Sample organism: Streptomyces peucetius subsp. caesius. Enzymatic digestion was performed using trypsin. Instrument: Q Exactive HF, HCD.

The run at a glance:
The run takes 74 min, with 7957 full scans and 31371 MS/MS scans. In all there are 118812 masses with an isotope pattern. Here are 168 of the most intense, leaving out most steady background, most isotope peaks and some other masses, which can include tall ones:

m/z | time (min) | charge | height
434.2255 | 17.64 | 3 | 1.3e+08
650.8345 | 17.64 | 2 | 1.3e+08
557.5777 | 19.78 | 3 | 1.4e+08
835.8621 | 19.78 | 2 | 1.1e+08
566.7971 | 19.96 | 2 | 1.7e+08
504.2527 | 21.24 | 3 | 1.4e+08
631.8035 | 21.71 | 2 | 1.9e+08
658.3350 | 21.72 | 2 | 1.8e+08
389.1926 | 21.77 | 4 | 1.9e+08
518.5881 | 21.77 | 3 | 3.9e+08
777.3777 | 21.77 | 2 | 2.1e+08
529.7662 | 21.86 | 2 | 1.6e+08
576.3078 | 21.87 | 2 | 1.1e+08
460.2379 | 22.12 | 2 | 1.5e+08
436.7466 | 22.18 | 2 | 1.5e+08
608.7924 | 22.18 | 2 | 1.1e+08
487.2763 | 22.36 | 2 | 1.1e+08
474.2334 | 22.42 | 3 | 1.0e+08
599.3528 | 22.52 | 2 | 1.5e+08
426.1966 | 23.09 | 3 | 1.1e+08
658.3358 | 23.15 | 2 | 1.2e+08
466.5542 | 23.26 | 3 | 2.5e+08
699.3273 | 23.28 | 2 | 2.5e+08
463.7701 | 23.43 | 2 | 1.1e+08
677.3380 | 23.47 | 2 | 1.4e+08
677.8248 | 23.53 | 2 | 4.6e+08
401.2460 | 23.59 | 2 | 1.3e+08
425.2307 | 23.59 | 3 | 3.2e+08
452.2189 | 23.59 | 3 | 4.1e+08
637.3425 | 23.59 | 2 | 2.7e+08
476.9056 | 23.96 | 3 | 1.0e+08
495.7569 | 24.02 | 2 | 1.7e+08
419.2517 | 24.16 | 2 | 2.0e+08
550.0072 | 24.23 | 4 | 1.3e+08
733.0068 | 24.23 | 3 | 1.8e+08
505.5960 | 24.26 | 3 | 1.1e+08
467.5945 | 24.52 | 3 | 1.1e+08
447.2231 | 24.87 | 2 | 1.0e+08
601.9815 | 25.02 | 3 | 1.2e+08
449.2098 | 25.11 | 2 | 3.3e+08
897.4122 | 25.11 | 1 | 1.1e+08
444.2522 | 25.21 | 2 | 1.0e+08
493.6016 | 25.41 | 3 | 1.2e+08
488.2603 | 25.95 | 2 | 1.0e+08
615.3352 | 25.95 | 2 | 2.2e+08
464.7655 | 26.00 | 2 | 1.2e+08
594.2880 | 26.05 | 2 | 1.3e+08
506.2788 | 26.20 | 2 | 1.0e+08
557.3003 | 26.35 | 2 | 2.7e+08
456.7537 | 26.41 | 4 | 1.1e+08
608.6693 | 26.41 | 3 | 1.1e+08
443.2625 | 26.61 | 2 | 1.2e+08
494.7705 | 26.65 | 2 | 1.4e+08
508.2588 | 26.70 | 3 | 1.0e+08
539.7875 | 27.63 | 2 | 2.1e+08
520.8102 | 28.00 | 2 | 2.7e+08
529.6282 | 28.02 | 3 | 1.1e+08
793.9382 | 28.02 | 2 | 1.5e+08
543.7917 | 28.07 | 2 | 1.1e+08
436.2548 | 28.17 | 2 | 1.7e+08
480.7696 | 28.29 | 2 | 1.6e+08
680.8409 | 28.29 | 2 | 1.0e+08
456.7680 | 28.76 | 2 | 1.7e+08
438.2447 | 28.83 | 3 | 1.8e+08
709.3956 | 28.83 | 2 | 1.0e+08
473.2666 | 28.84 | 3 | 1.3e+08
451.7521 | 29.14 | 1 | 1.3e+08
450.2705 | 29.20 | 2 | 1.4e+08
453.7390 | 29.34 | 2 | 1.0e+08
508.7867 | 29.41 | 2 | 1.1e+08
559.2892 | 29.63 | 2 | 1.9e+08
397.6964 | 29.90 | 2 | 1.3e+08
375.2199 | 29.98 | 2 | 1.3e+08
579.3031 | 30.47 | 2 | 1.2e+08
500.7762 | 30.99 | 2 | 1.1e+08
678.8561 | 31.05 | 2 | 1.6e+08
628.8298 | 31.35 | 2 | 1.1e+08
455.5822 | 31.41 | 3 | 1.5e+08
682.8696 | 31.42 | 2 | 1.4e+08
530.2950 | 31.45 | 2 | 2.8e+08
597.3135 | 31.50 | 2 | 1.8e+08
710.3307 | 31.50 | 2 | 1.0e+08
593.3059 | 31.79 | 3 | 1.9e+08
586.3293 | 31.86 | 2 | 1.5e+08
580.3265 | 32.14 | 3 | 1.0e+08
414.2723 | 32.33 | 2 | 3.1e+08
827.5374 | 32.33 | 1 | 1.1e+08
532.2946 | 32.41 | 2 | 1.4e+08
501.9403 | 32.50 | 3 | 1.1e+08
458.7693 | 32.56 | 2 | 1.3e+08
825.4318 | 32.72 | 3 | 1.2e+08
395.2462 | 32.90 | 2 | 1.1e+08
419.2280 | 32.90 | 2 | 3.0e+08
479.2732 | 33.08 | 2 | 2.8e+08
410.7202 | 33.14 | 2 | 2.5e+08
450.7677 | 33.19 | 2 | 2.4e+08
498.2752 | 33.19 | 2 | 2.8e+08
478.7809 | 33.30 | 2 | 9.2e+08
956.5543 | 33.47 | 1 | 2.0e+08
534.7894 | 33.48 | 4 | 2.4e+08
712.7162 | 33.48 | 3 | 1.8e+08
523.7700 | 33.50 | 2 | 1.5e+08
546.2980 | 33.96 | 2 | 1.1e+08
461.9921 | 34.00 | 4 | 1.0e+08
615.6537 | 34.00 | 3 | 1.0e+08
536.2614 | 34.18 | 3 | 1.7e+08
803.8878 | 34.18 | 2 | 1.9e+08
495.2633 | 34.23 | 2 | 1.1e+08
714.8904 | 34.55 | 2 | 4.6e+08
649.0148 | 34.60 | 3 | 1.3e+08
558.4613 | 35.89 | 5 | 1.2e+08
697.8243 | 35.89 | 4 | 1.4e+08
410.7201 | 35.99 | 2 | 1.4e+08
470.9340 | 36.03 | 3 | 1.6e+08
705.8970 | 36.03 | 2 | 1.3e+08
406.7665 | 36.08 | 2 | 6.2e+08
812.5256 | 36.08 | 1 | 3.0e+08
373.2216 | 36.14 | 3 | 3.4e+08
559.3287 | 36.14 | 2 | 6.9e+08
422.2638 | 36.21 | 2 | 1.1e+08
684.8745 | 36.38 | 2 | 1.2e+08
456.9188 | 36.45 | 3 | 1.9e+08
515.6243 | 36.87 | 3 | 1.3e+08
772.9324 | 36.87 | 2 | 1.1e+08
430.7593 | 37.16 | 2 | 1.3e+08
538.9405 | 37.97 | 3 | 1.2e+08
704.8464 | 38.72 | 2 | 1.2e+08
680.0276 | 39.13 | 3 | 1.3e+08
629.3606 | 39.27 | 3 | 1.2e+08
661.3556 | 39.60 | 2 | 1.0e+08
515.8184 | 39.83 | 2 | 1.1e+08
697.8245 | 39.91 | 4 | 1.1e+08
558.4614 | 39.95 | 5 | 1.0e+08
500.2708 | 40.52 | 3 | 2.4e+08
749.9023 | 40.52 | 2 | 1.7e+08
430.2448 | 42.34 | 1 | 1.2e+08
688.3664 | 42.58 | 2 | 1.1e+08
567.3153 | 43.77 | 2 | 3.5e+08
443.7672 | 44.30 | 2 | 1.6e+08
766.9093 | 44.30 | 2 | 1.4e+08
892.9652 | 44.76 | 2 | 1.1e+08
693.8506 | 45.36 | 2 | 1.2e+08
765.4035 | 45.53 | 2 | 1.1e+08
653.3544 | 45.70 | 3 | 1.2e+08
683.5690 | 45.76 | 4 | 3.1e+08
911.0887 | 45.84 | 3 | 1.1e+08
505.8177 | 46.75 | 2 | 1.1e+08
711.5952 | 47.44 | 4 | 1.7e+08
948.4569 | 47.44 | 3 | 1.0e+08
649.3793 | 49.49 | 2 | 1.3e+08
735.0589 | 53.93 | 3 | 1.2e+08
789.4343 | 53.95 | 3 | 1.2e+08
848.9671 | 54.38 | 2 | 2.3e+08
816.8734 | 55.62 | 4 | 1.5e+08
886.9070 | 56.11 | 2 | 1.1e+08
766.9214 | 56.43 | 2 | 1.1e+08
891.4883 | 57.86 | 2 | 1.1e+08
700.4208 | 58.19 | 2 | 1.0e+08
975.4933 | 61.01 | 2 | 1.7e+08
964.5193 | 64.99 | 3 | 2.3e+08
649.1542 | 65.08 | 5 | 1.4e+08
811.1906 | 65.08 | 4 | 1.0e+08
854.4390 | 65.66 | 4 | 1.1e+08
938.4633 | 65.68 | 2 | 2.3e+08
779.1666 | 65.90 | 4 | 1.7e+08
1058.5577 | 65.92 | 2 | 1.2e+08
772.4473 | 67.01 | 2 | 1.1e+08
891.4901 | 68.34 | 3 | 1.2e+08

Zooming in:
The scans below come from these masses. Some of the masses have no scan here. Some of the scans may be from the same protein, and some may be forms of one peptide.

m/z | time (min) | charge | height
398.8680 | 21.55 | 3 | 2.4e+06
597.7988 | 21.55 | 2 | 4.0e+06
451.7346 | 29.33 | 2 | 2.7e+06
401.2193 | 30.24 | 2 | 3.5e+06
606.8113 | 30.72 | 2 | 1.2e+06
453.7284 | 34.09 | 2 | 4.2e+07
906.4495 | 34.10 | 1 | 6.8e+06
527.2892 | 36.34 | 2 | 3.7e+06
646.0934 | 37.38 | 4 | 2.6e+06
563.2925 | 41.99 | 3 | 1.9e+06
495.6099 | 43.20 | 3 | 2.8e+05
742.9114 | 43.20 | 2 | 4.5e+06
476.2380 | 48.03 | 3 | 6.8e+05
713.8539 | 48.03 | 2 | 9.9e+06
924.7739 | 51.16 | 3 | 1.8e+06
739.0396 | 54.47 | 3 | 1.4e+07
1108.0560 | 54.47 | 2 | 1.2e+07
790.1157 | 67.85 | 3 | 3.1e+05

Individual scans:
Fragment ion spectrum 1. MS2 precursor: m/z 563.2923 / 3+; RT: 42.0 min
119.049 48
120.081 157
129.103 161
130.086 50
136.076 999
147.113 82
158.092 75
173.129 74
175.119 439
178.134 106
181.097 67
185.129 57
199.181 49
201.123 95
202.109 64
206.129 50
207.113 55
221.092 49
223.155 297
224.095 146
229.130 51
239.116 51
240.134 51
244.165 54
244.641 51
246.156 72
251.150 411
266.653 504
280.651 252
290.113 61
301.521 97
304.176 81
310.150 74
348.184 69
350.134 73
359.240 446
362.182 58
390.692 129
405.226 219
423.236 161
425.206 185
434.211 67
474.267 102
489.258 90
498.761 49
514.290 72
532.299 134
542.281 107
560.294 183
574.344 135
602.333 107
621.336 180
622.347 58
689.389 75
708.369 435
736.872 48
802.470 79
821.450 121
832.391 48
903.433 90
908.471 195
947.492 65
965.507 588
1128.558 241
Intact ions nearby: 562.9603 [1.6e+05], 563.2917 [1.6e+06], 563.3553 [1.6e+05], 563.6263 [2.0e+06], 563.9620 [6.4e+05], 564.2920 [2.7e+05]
Proposed peptide: HLATHYGSLSFDIAR (near certain)
What each peak is: imm F 120.08, imm Y 136.08, y1-NH3 158.09, internal SL-CO 173.13, y1 175.12, internal LA 185.13, internal SL 201.12, internal YG 221.09, a2 223.16, y2-NH3 229.13, internal TH 239.12, y2 246.16, b2 251.15, b5²⁺ 280.65, b3-H2O 304.18, internal ATH 310.15, internal SFD 350.13, y3 359.24, b6²⁺ 362.18, b7²⁺ 390.69, b4-H2O 405.23, b4 423.24, b8-H2O²⁺ 425.21, b8²⁺ 434.21, y4 474.27, a5 532.30, b5-H2O 542.28, b5 560.29, y5 621.34, y6 708.37, y7 821.45, y9-H2O 947.49, y9 965.51, y10 1128.56

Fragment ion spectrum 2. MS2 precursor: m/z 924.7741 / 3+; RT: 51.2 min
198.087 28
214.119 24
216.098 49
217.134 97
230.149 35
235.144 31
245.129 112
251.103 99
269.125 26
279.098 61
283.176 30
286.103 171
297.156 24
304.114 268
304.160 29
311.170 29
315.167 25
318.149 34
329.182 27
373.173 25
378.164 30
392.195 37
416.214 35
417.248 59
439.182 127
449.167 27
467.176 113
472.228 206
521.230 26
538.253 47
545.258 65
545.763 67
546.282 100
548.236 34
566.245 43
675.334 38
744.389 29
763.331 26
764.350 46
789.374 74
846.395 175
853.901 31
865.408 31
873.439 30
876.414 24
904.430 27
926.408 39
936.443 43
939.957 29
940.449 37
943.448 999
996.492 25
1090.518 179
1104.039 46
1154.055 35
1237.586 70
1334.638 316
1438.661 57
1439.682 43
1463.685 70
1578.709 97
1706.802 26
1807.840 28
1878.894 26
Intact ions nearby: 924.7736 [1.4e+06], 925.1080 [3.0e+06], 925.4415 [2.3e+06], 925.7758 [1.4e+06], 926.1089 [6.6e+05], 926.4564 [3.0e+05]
Proposed peptide: STDYVNTIATKDEPFFPGNEEIER (near certain)
From: Pyruvate dehydrogenase E1 component (aceE, A0ABY6I4J5)
What each peak is: internal NT-H2O 198.09, internal VN 214.12, internal NT 216.10, internal PF-CO 217.13, internal TK 230.15, internal PF 245.13, internal DY-CO 251.10, internal PGN 269.13, internal DY 279.10, b3-H2O 286.10, internal VNT-H2O 297.16, b3 304.11, y2 304.16, internal NTI-H2O 311.17, internal VNT 315.17, internal NTI 329.18, internal KDE 373.17, internal DYV 378.16, internal PFF 392.20, internal ATKD 416.21, y3 417.25, a4 439.18, b4-H2O 449.17, b4 467.18, y8²⁺ 472.23, a5 538.25, y9²⁺ 545.76, y4 546.28, b5-H2O 548.24, b5 566.25, y5 675.33, b7-H2O 763.33, y6 789.37, y7 846.40, y14²⁺ 853.90, b8-H2O 876.41, y15²⁺ 904.43, y16²⁺ 939.96, y8 943.45, y17²⁺ 996.49, y9 1090.52, y19²⁺ 1104.04, y10 1237.59, y11 1334.64, b13 1438.66, y12 1463.69, y13 1578.71, y14 1706.80, y15 1807.84, y16 1878.89

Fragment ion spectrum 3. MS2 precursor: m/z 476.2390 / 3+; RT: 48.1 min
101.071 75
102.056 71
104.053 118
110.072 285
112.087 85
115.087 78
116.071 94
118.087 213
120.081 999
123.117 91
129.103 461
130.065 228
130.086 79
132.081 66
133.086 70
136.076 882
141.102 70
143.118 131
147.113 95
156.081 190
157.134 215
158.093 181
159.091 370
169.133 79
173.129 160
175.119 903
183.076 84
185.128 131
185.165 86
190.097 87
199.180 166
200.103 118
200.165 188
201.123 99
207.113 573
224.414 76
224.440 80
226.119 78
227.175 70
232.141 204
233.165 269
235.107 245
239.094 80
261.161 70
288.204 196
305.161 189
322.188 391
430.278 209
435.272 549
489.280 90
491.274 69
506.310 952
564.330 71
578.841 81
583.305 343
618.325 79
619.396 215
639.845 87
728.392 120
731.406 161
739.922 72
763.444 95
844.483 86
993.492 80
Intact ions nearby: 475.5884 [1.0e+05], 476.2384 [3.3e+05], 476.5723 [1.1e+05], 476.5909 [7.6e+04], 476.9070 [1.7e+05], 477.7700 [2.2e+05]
Proposed peptide: AYAQDDGSLAIFR (near certain)
What each peak is: imm Q 101.07, imm R-NH3 112.09, imm F 120.08, imm Y 136.08, internal LA-CO 157.13, y1-NH3 158.09, internal SL-CO 173.13, y1 175.12, internal LA 185.13, internal AQ 200.10, internal SL 201.12, a2 207.11, internal IF-CO 233.17, b2 235.11, internal IF 261.16, y2-NH3 305.16, y2 322.19, y3 435.27, y4-NH3 489.28, y4 506.31, y5 619.40, y7 763.44, y9 993.49

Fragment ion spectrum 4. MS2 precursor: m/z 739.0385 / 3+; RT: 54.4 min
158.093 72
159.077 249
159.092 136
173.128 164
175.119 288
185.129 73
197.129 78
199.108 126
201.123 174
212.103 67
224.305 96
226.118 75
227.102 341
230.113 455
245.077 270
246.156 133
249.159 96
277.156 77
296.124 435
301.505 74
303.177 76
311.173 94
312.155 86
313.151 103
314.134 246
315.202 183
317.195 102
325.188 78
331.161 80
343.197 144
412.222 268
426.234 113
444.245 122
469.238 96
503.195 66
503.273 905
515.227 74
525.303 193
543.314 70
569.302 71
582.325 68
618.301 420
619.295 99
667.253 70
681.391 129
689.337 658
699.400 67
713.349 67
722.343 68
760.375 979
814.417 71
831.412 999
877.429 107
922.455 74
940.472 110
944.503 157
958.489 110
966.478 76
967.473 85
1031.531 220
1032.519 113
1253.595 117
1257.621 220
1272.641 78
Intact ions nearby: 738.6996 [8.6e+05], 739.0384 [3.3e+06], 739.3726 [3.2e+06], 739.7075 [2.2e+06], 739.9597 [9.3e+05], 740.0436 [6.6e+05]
Proposed peptide: TGAITVGVDGSPESLAAADWAAR (near certain)
What each peak is: y1-NH3 158.09, b2 159.08, imm W 159.09, internal TV-CO 173.13, y1 175.12, internal AI 185.13, internal PE-CO 199.11, internal TV 201.12, b3-H2O 212.10, internal PE 227.10, b3 230.11, y2 246.16, internal SPE-H2O 296.12, internal SPE 314.13, a4 315.20, y3 317.20, b4-H2O 325.19, b4 343.20, b5-H2O 426.23, b5 444.25, y4 503.27, b6-H2O 525.30, b6 543.31, b7-H2O 582.33, y5 618.30, b8-H2O 681.39, y6 689.34, b8 699.40, y7 760.38, y8 831.41, y18-H2O²⁺ 877.43, b11-H2O 940.47, y9 944.50, b11 958.49, y10 1031.53, b14-H2O 1253.60, y12 1257.62

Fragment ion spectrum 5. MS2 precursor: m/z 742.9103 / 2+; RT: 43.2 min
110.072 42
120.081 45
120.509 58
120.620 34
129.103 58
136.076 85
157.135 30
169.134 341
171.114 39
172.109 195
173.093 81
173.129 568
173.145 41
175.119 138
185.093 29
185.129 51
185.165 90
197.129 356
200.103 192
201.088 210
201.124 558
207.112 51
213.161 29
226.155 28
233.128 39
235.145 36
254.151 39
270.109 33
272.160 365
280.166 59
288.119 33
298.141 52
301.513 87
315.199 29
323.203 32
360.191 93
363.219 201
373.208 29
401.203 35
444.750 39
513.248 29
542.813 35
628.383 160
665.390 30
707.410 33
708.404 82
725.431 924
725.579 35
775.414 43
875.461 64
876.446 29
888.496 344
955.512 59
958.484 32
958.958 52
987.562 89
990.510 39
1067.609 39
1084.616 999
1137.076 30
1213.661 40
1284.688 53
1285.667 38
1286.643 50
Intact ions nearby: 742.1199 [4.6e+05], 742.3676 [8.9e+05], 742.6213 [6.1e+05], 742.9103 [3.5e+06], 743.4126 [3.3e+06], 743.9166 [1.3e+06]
Proposed peptide: SIAEPVYPPGVTVR (near certain)
What each peak is: imm Y 136.08, internal IA-CO 157.14, internal PV-CO 169.13, internal AE-CO 173.09, a2 173.13, y1 175.12, internal IA 185.13, internal PV 197.13, internal AE 201.09, b2 201.12, b3-H2O 254.15, b3 272.16, internal AEP 298.14, internal PVY 360.19, y7²⁺ 363.22, a4 373.21, b4 401.20, y8²⁺ 444.75, y10²⁺ 542.81, y6 628.38, y7-NH3 708.40, y7 725.43, y8 888.50, y9 987.56, y10 1084.62, y11 1213.66, y12 1284.69

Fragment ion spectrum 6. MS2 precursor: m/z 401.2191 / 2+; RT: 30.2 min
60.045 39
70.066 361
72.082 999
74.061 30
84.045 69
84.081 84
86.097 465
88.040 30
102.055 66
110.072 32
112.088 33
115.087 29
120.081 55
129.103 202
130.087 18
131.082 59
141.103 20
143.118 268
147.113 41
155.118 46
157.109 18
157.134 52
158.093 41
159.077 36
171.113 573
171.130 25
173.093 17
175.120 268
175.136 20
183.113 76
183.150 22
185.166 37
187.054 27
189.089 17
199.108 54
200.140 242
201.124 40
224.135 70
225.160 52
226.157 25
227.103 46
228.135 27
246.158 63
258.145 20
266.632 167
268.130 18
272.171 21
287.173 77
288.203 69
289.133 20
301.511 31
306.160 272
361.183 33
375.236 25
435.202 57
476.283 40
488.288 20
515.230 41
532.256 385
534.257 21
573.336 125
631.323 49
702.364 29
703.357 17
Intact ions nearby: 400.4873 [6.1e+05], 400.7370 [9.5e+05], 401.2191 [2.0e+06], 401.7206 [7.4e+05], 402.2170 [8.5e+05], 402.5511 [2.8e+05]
Proposed peptide: VAVPEMR (near certain)
From: Pyruvate dehydrogenase E1 component (aceE, A0ABY6I4J5)
What each peak is: imm P 70.07, imm V 72.08, imm E-H2O 84.05, imm E 102.06, imm R-NH3 112.09, a2 143.12, y1-H2O 157.11, y1-NH3 158.09, b2 171.11, y1 175.12, internal PE-CO 199.11, internal PE 227.10, y4²⁺ 266.63, y2-NH3 289.13, y2 306.16, y3 435.20, y4-NH3 515.23, y4 532.26, y5 631.32, y6 702.36

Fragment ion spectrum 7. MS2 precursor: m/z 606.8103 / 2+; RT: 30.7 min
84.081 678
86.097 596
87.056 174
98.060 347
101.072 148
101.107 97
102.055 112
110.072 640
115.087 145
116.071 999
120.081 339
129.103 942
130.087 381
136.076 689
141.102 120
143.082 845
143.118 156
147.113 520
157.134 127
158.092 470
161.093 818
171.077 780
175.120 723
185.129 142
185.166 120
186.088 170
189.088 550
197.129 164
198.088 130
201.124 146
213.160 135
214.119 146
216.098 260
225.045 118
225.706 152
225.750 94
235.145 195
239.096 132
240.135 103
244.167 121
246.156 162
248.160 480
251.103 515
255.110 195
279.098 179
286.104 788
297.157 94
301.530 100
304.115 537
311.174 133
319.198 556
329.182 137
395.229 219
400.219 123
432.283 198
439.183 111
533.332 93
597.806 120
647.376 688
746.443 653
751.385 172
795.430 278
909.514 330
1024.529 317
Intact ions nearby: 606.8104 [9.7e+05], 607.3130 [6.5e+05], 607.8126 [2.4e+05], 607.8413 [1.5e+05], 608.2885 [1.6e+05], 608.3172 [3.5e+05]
Compared with scan 2, this peptide measures about 1559.69 Da lighter. Shared peaks include scan 2's b3. Moved by the same mass: scan 2's y14 to 147.11 (y1 here), y16 to 319.20 (y3 here).
Proposed peptide: STDYVNTIATK (near certain)
From: Pyruvate dehydrogenase E1 component (aceE, A0ABY6I4J5)
What each peak is: imm K-NH3 84.08, imm L/I 86.10, imm N 87.06, imm K 101.11, y1-H2O 129.10, y1-NH3 130.09, imm Y 136.08, y1 147.11, internal IA-CO 157.13, a2 161.09, b2-H2O 171.08, internal IA 185.13, b2 189.09, internal NT-H2O 198.09, internal VN 214.12, internal NT 216.10, y2 248.16, internal DY-CO 251.10, internal DY 279.10, b3-H2O 286.10, b3 304.12, internal NTI-H2O 311.17, y3 319.20, internal NTI 329.18, internal NTIA 400.22, y4 432.28, y5 533.33, prec-H2O²⁺ 597.81, y6 647.38, y7 746.44, y8 909.51, y9 1024.53

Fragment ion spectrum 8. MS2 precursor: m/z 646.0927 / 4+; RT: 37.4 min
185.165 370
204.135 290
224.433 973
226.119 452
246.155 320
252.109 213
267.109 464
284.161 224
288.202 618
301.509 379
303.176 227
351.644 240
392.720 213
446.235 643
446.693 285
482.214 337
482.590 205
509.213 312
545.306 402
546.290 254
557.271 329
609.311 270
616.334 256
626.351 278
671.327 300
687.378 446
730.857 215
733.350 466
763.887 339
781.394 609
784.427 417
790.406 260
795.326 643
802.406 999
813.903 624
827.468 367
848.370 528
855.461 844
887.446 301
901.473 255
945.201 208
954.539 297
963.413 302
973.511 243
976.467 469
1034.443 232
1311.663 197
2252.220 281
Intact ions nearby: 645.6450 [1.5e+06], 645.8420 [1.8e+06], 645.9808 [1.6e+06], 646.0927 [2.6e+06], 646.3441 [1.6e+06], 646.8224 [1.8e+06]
Proposed peptide: IVRDAATGAVTAIVEHKDATEEQR with an M+1 precursor (very likely)
What each peak is: a2 185.17, y2 303.18, b8²⁺ 392.72, y9²⁺ 557.27, b6 626.35, y11²⁺ 671.33, y6 733.35, b8 784.43, y14²⁺ 813.90, a9 827.47, y7 848.37, b9 855.46, b10 954.54, y8 976.47

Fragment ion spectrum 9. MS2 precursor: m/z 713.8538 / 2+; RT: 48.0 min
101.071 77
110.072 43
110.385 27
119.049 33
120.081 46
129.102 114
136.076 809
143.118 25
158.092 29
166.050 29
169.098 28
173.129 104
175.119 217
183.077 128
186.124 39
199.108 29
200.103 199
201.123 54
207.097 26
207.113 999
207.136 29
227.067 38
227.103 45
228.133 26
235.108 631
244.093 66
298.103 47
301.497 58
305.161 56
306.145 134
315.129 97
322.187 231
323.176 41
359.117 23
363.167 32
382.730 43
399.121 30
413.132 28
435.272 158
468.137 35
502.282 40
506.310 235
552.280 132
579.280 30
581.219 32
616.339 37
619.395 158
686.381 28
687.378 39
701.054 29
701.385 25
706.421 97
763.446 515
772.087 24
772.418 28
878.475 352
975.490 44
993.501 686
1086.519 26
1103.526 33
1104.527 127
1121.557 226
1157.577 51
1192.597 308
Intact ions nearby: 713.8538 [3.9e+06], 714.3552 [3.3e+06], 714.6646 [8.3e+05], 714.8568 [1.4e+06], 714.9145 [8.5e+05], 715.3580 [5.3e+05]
The same neutral mass as scan 3, in a different charge state and at about the same time. The peaks in common include that scan's b2, y1, y2, y3, y4, y5, y7 and y9.
Proposed peptide: AYAQDDGSLAIFR (near certain)
What each peak is: imm Q 101.07, imm F 120.08, imm Y 136.08, y1-NH3 158.09, internal SL-CO 173.13, y1 175.12, internal AQ 200.10, internal SL 201.12, a2 207.11, b2 235.11, internal QD 244.09, y2-NH3 305.16, b3 306.15, internal AQD 315.13, y2 322.19, internal QDD 359.12, internal YAQ 363.17, y3 435.27, y4 506.31, y10-H2O²⁺ 552.28, y5 619.40, y6 706.42, y7 763.45, y8 878.48, y9-H2O 975.49, y9 993.50, y10-NH3 1104.53, y10 1121.56, y11 1192.60

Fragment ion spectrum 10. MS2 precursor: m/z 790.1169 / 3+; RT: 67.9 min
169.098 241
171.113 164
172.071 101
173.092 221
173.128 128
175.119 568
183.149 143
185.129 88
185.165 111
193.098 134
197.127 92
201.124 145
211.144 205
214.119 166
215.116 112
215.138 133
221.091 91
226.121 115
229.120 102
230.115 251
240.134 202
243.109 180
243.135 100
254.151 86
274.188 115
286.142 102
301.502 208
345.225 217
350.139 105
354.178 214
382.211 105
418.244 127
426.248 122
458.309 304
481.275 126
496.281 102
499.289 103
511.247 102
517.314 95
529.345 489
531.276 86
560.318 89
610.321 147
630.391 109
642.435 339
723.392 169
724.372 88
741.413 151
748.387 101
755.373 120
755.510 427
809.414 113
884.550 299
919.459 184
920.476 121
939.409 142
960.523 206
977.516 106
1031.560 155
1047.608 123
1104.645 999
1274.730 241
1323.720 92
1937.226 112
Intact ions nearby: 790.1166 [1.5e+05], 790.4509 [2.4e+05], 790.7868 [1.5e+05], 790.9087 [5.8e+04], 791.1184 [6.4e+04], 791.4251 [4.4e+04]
Proposed peptide: TAGLGVELPAGQGIGYELLALAVR (near certain)
What each peak is: internal PA 169.10, internal GL 171.11, b2 173.09, y1 175.12, internal LP-CO 183.15, internal LA 185.13, internal GY-CO 193.10, internal VE-CO 201.12, internal LP 211.14, internal EL-CO 215.14, internal GY 221.09, internal VE 229.12, b3 230.12, internal GQG 243.11, internal EL 243.14, y2 274.19, internal GVE 286.14, y3 345.23, internal PAGQ 354.18, b5-H2O 382.21, y4 458.31, b6-H2O 481.28, b6 499.29, y5 529.35, b7-H2O 610.32, y6 642.44, b8-H2O 723.39, b8 741.41, y7 755.51, y8 884.55, y9 1047.61, y10 1104.65, y12 1274.73

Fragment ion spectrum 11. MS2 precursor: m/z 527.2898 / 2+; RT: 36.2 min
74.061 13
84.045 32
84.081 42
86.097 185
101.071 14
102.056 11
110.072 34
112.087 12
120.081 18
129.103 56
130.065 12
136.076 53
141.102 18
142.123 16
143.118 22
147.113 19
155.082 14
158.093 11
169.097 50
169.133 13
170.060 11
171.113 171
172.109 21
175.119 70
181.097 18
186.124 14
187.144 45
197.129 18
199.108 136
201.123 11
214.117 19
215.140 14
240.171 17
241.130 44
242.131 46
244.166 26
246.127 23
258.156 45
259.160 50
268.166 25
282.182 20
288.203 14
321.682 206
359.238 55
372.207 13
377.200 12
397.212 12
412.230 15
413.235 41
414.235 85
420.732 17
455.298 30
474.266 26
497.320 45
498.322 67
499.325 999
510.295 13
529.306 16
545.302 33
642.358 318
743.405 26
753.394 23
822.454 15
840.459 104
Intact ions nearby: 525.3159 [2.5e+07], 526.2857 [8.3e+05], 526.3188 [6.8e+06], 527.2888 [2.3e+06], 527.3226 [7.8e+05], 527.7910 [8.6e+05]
Proposed peptide: GGVPTPADALR (near certain)
What each peak is: imm T 74.06, imm L/I 86.10, imm R-NH3 112.09, y1-NH3 158.09, y1 175.12, a3 186.12, b3 214.12, y2 288.20, y6²⁺ 321.68, y3 359.24, y7²⁺ 372.21, y8²⁺ 420.73, y4 474.27, y5 545.30, y6 642.36, y7 743.41, y8-H2O 822.45, y8 840.46

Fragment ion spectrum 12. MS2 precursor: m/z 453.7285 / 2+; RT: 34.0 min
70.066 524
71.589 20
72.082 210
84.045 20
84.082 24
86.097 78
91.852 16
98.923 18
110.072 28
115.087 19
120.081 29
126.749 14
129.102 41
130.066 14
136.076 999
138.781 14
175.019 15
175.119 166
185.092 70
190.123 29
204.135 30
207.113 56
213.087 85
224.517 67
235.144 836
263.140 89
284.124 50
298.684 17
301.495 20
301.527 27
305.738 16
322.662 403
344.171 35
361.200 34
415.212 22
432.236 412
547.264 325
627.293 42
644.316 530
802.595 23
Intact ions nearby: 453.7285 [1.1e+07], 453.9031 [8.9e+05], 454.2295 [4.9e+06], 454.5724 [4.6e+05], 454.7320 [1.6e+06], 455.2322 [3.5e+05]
Proposed peptide: YVPDAWR (near certain)
What each peak is: imm P 70.07, imm V 72.08, imm Y 136.08, y1 175.12, internal PD-CO 185.09, internal PD 213.09, a2 235.14, b2 263.14, internal PDA 284.12, y5²⁺ 322.66, y2-NH3 344.17, y2 361.20, y3-NH3 415.21, y3 432.24, y4 547.26, y5-NH3 627.29, y5 644.32

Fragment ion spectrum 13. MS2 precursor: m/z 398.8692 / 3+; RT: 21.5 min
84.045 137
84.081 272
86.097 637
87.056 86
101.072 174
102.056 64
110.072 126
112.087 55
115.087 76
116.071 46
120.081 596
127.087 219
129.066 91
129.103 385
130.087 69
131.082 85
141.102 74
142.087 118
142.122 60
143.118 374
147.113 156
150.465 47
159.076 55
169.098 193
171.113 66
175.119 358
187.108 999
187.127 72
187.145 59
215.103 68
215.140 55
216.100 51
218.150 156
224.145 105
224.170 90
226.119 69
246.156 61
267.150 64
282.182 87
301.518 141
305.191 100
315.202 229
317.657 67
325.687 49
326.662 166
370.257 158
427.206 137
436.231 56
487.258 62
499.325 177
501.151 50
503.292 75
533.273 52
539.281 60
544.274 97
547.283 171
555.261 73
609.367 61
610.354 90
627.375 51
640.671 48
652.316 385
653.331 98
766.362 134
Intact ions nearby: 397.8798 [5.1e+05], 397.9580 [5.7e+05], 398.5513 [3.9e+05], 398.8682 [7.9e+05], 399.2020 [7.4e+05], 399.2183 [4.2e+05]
Proposed peptide: DVLTNPQHDR (near certain)
What each peak is: imm Q-NH3 84.05, imm L/I 86.10, imm N 87.06, imm Q 101.07, imm H 110.07, imm R-NH3 112.09, y1 175.12, a2 187.11, b2 215.10, y5-H2O²⁺ 317.66, y5²⁺ 326.66, y3 427.21, y4 555.26, y5 652.32, y6 766.36

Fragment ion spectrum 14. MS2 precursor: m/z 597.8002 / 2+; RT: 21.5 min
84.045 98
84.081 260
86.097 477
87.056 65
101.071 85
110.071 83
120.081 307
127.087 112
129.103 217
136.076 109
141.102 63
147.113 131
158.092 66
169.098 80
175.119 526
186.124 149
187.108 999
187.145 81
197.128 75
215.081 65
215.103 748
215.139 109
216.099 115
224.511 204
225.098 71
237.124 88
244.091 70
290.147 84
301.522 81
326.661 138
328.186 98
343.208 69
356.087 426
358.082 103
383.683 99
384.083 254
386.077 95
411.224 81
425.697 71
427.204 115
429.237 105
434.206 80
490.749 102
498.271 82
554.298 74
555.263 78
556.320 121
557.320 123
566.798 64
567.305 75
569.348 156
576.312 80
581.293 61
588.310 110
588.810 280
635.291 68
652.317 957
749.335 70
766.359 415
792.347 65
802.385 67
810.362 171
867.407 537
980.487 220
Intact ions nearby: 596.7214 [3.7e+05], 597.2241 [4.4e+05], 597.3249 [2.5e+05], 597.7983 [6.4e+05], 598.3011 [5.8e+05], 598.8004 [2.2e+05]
Same neutral mass as scan 13, at another charge and at about the same time. Recurring here: that scan's b2, y1, y3, y4, y5, y5²⁺ and y6.
Proposed peptide: DVLTNPQHDR (near certain)
What each peak is: imm Q-NH3 84.05, imm L/I 86.10, imm N 87.06, imm Q 101.07, imm H 110.07, y1-NH3 158.09, y1 175.12, a2 187.11, internal LT-CO 187.15, internal LT-H2O 197.13, b2 215.10, internal LT 215.14, internal TN 216.10, y2 290.15, y5²⁺ 326.66, b3 328.19, y6²⁺ 383.68, b4-H2O 411.22, y7-NH3²⁺ 425.70, y3 427.20, b4 429.24, y7²⁺ 434.21, y8²⁺ 490.75, y4 555.26, y5-NH3 635.29, y5 652.32, y6-NH3 749.34, y6 766.36, y7 867.41, y8 980.49

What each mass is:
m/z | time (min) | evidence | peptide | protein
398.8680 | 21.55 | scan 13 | DVLTNPQHDR | -
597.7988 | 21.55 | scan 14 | DVLTNPQHDR | -
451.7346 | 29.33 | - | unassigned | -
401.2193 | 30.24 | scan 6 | VAVPEMR | aceE
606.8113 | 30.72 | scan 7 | STDYVNTIATK | aceE
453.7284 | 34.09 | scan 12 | YVPDAWR | -
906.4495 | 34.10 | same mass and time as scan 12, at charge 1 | YVPDAWR | -
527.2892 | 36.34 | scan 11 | GGVPTPADALR | -
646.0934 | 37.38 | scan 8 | IVRDAATGAVTAIVEHKDATEEQR with an M+1 precursor | -
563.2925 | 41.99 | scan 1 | HLATHYGSLSFDIAR | -
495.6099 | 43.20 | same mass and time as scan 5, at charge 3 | SIAEPVYPPGVTVR | -
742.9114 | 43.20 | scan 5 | SIAEPVYPPGVTVR | -
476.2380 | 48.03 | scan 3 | AYAQDDGSLAIFR | -
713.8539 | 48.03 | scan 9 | AYAQDDGSLAIFR | -
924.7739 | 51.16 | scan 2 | STDYVNTIATKDEPFFPGNEEIER | aceE
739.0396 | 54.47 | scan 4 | TGAITVGVDGSPESLAAADWAAR | -
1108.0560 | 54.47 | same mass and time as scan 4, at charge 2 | TGAITVGVDGSPESLAAADWAAR | -
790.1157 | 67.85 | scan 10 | TAGLGVELPAGQGIGYELLALAVR | -

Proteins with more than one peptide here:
- Scans 2, 6 and 7: 3 peptides of Pyruvate dehydrogenase E1 component (aceE, A0ABY6I4J5). These scans cover residues 62-92 of its 910 residues.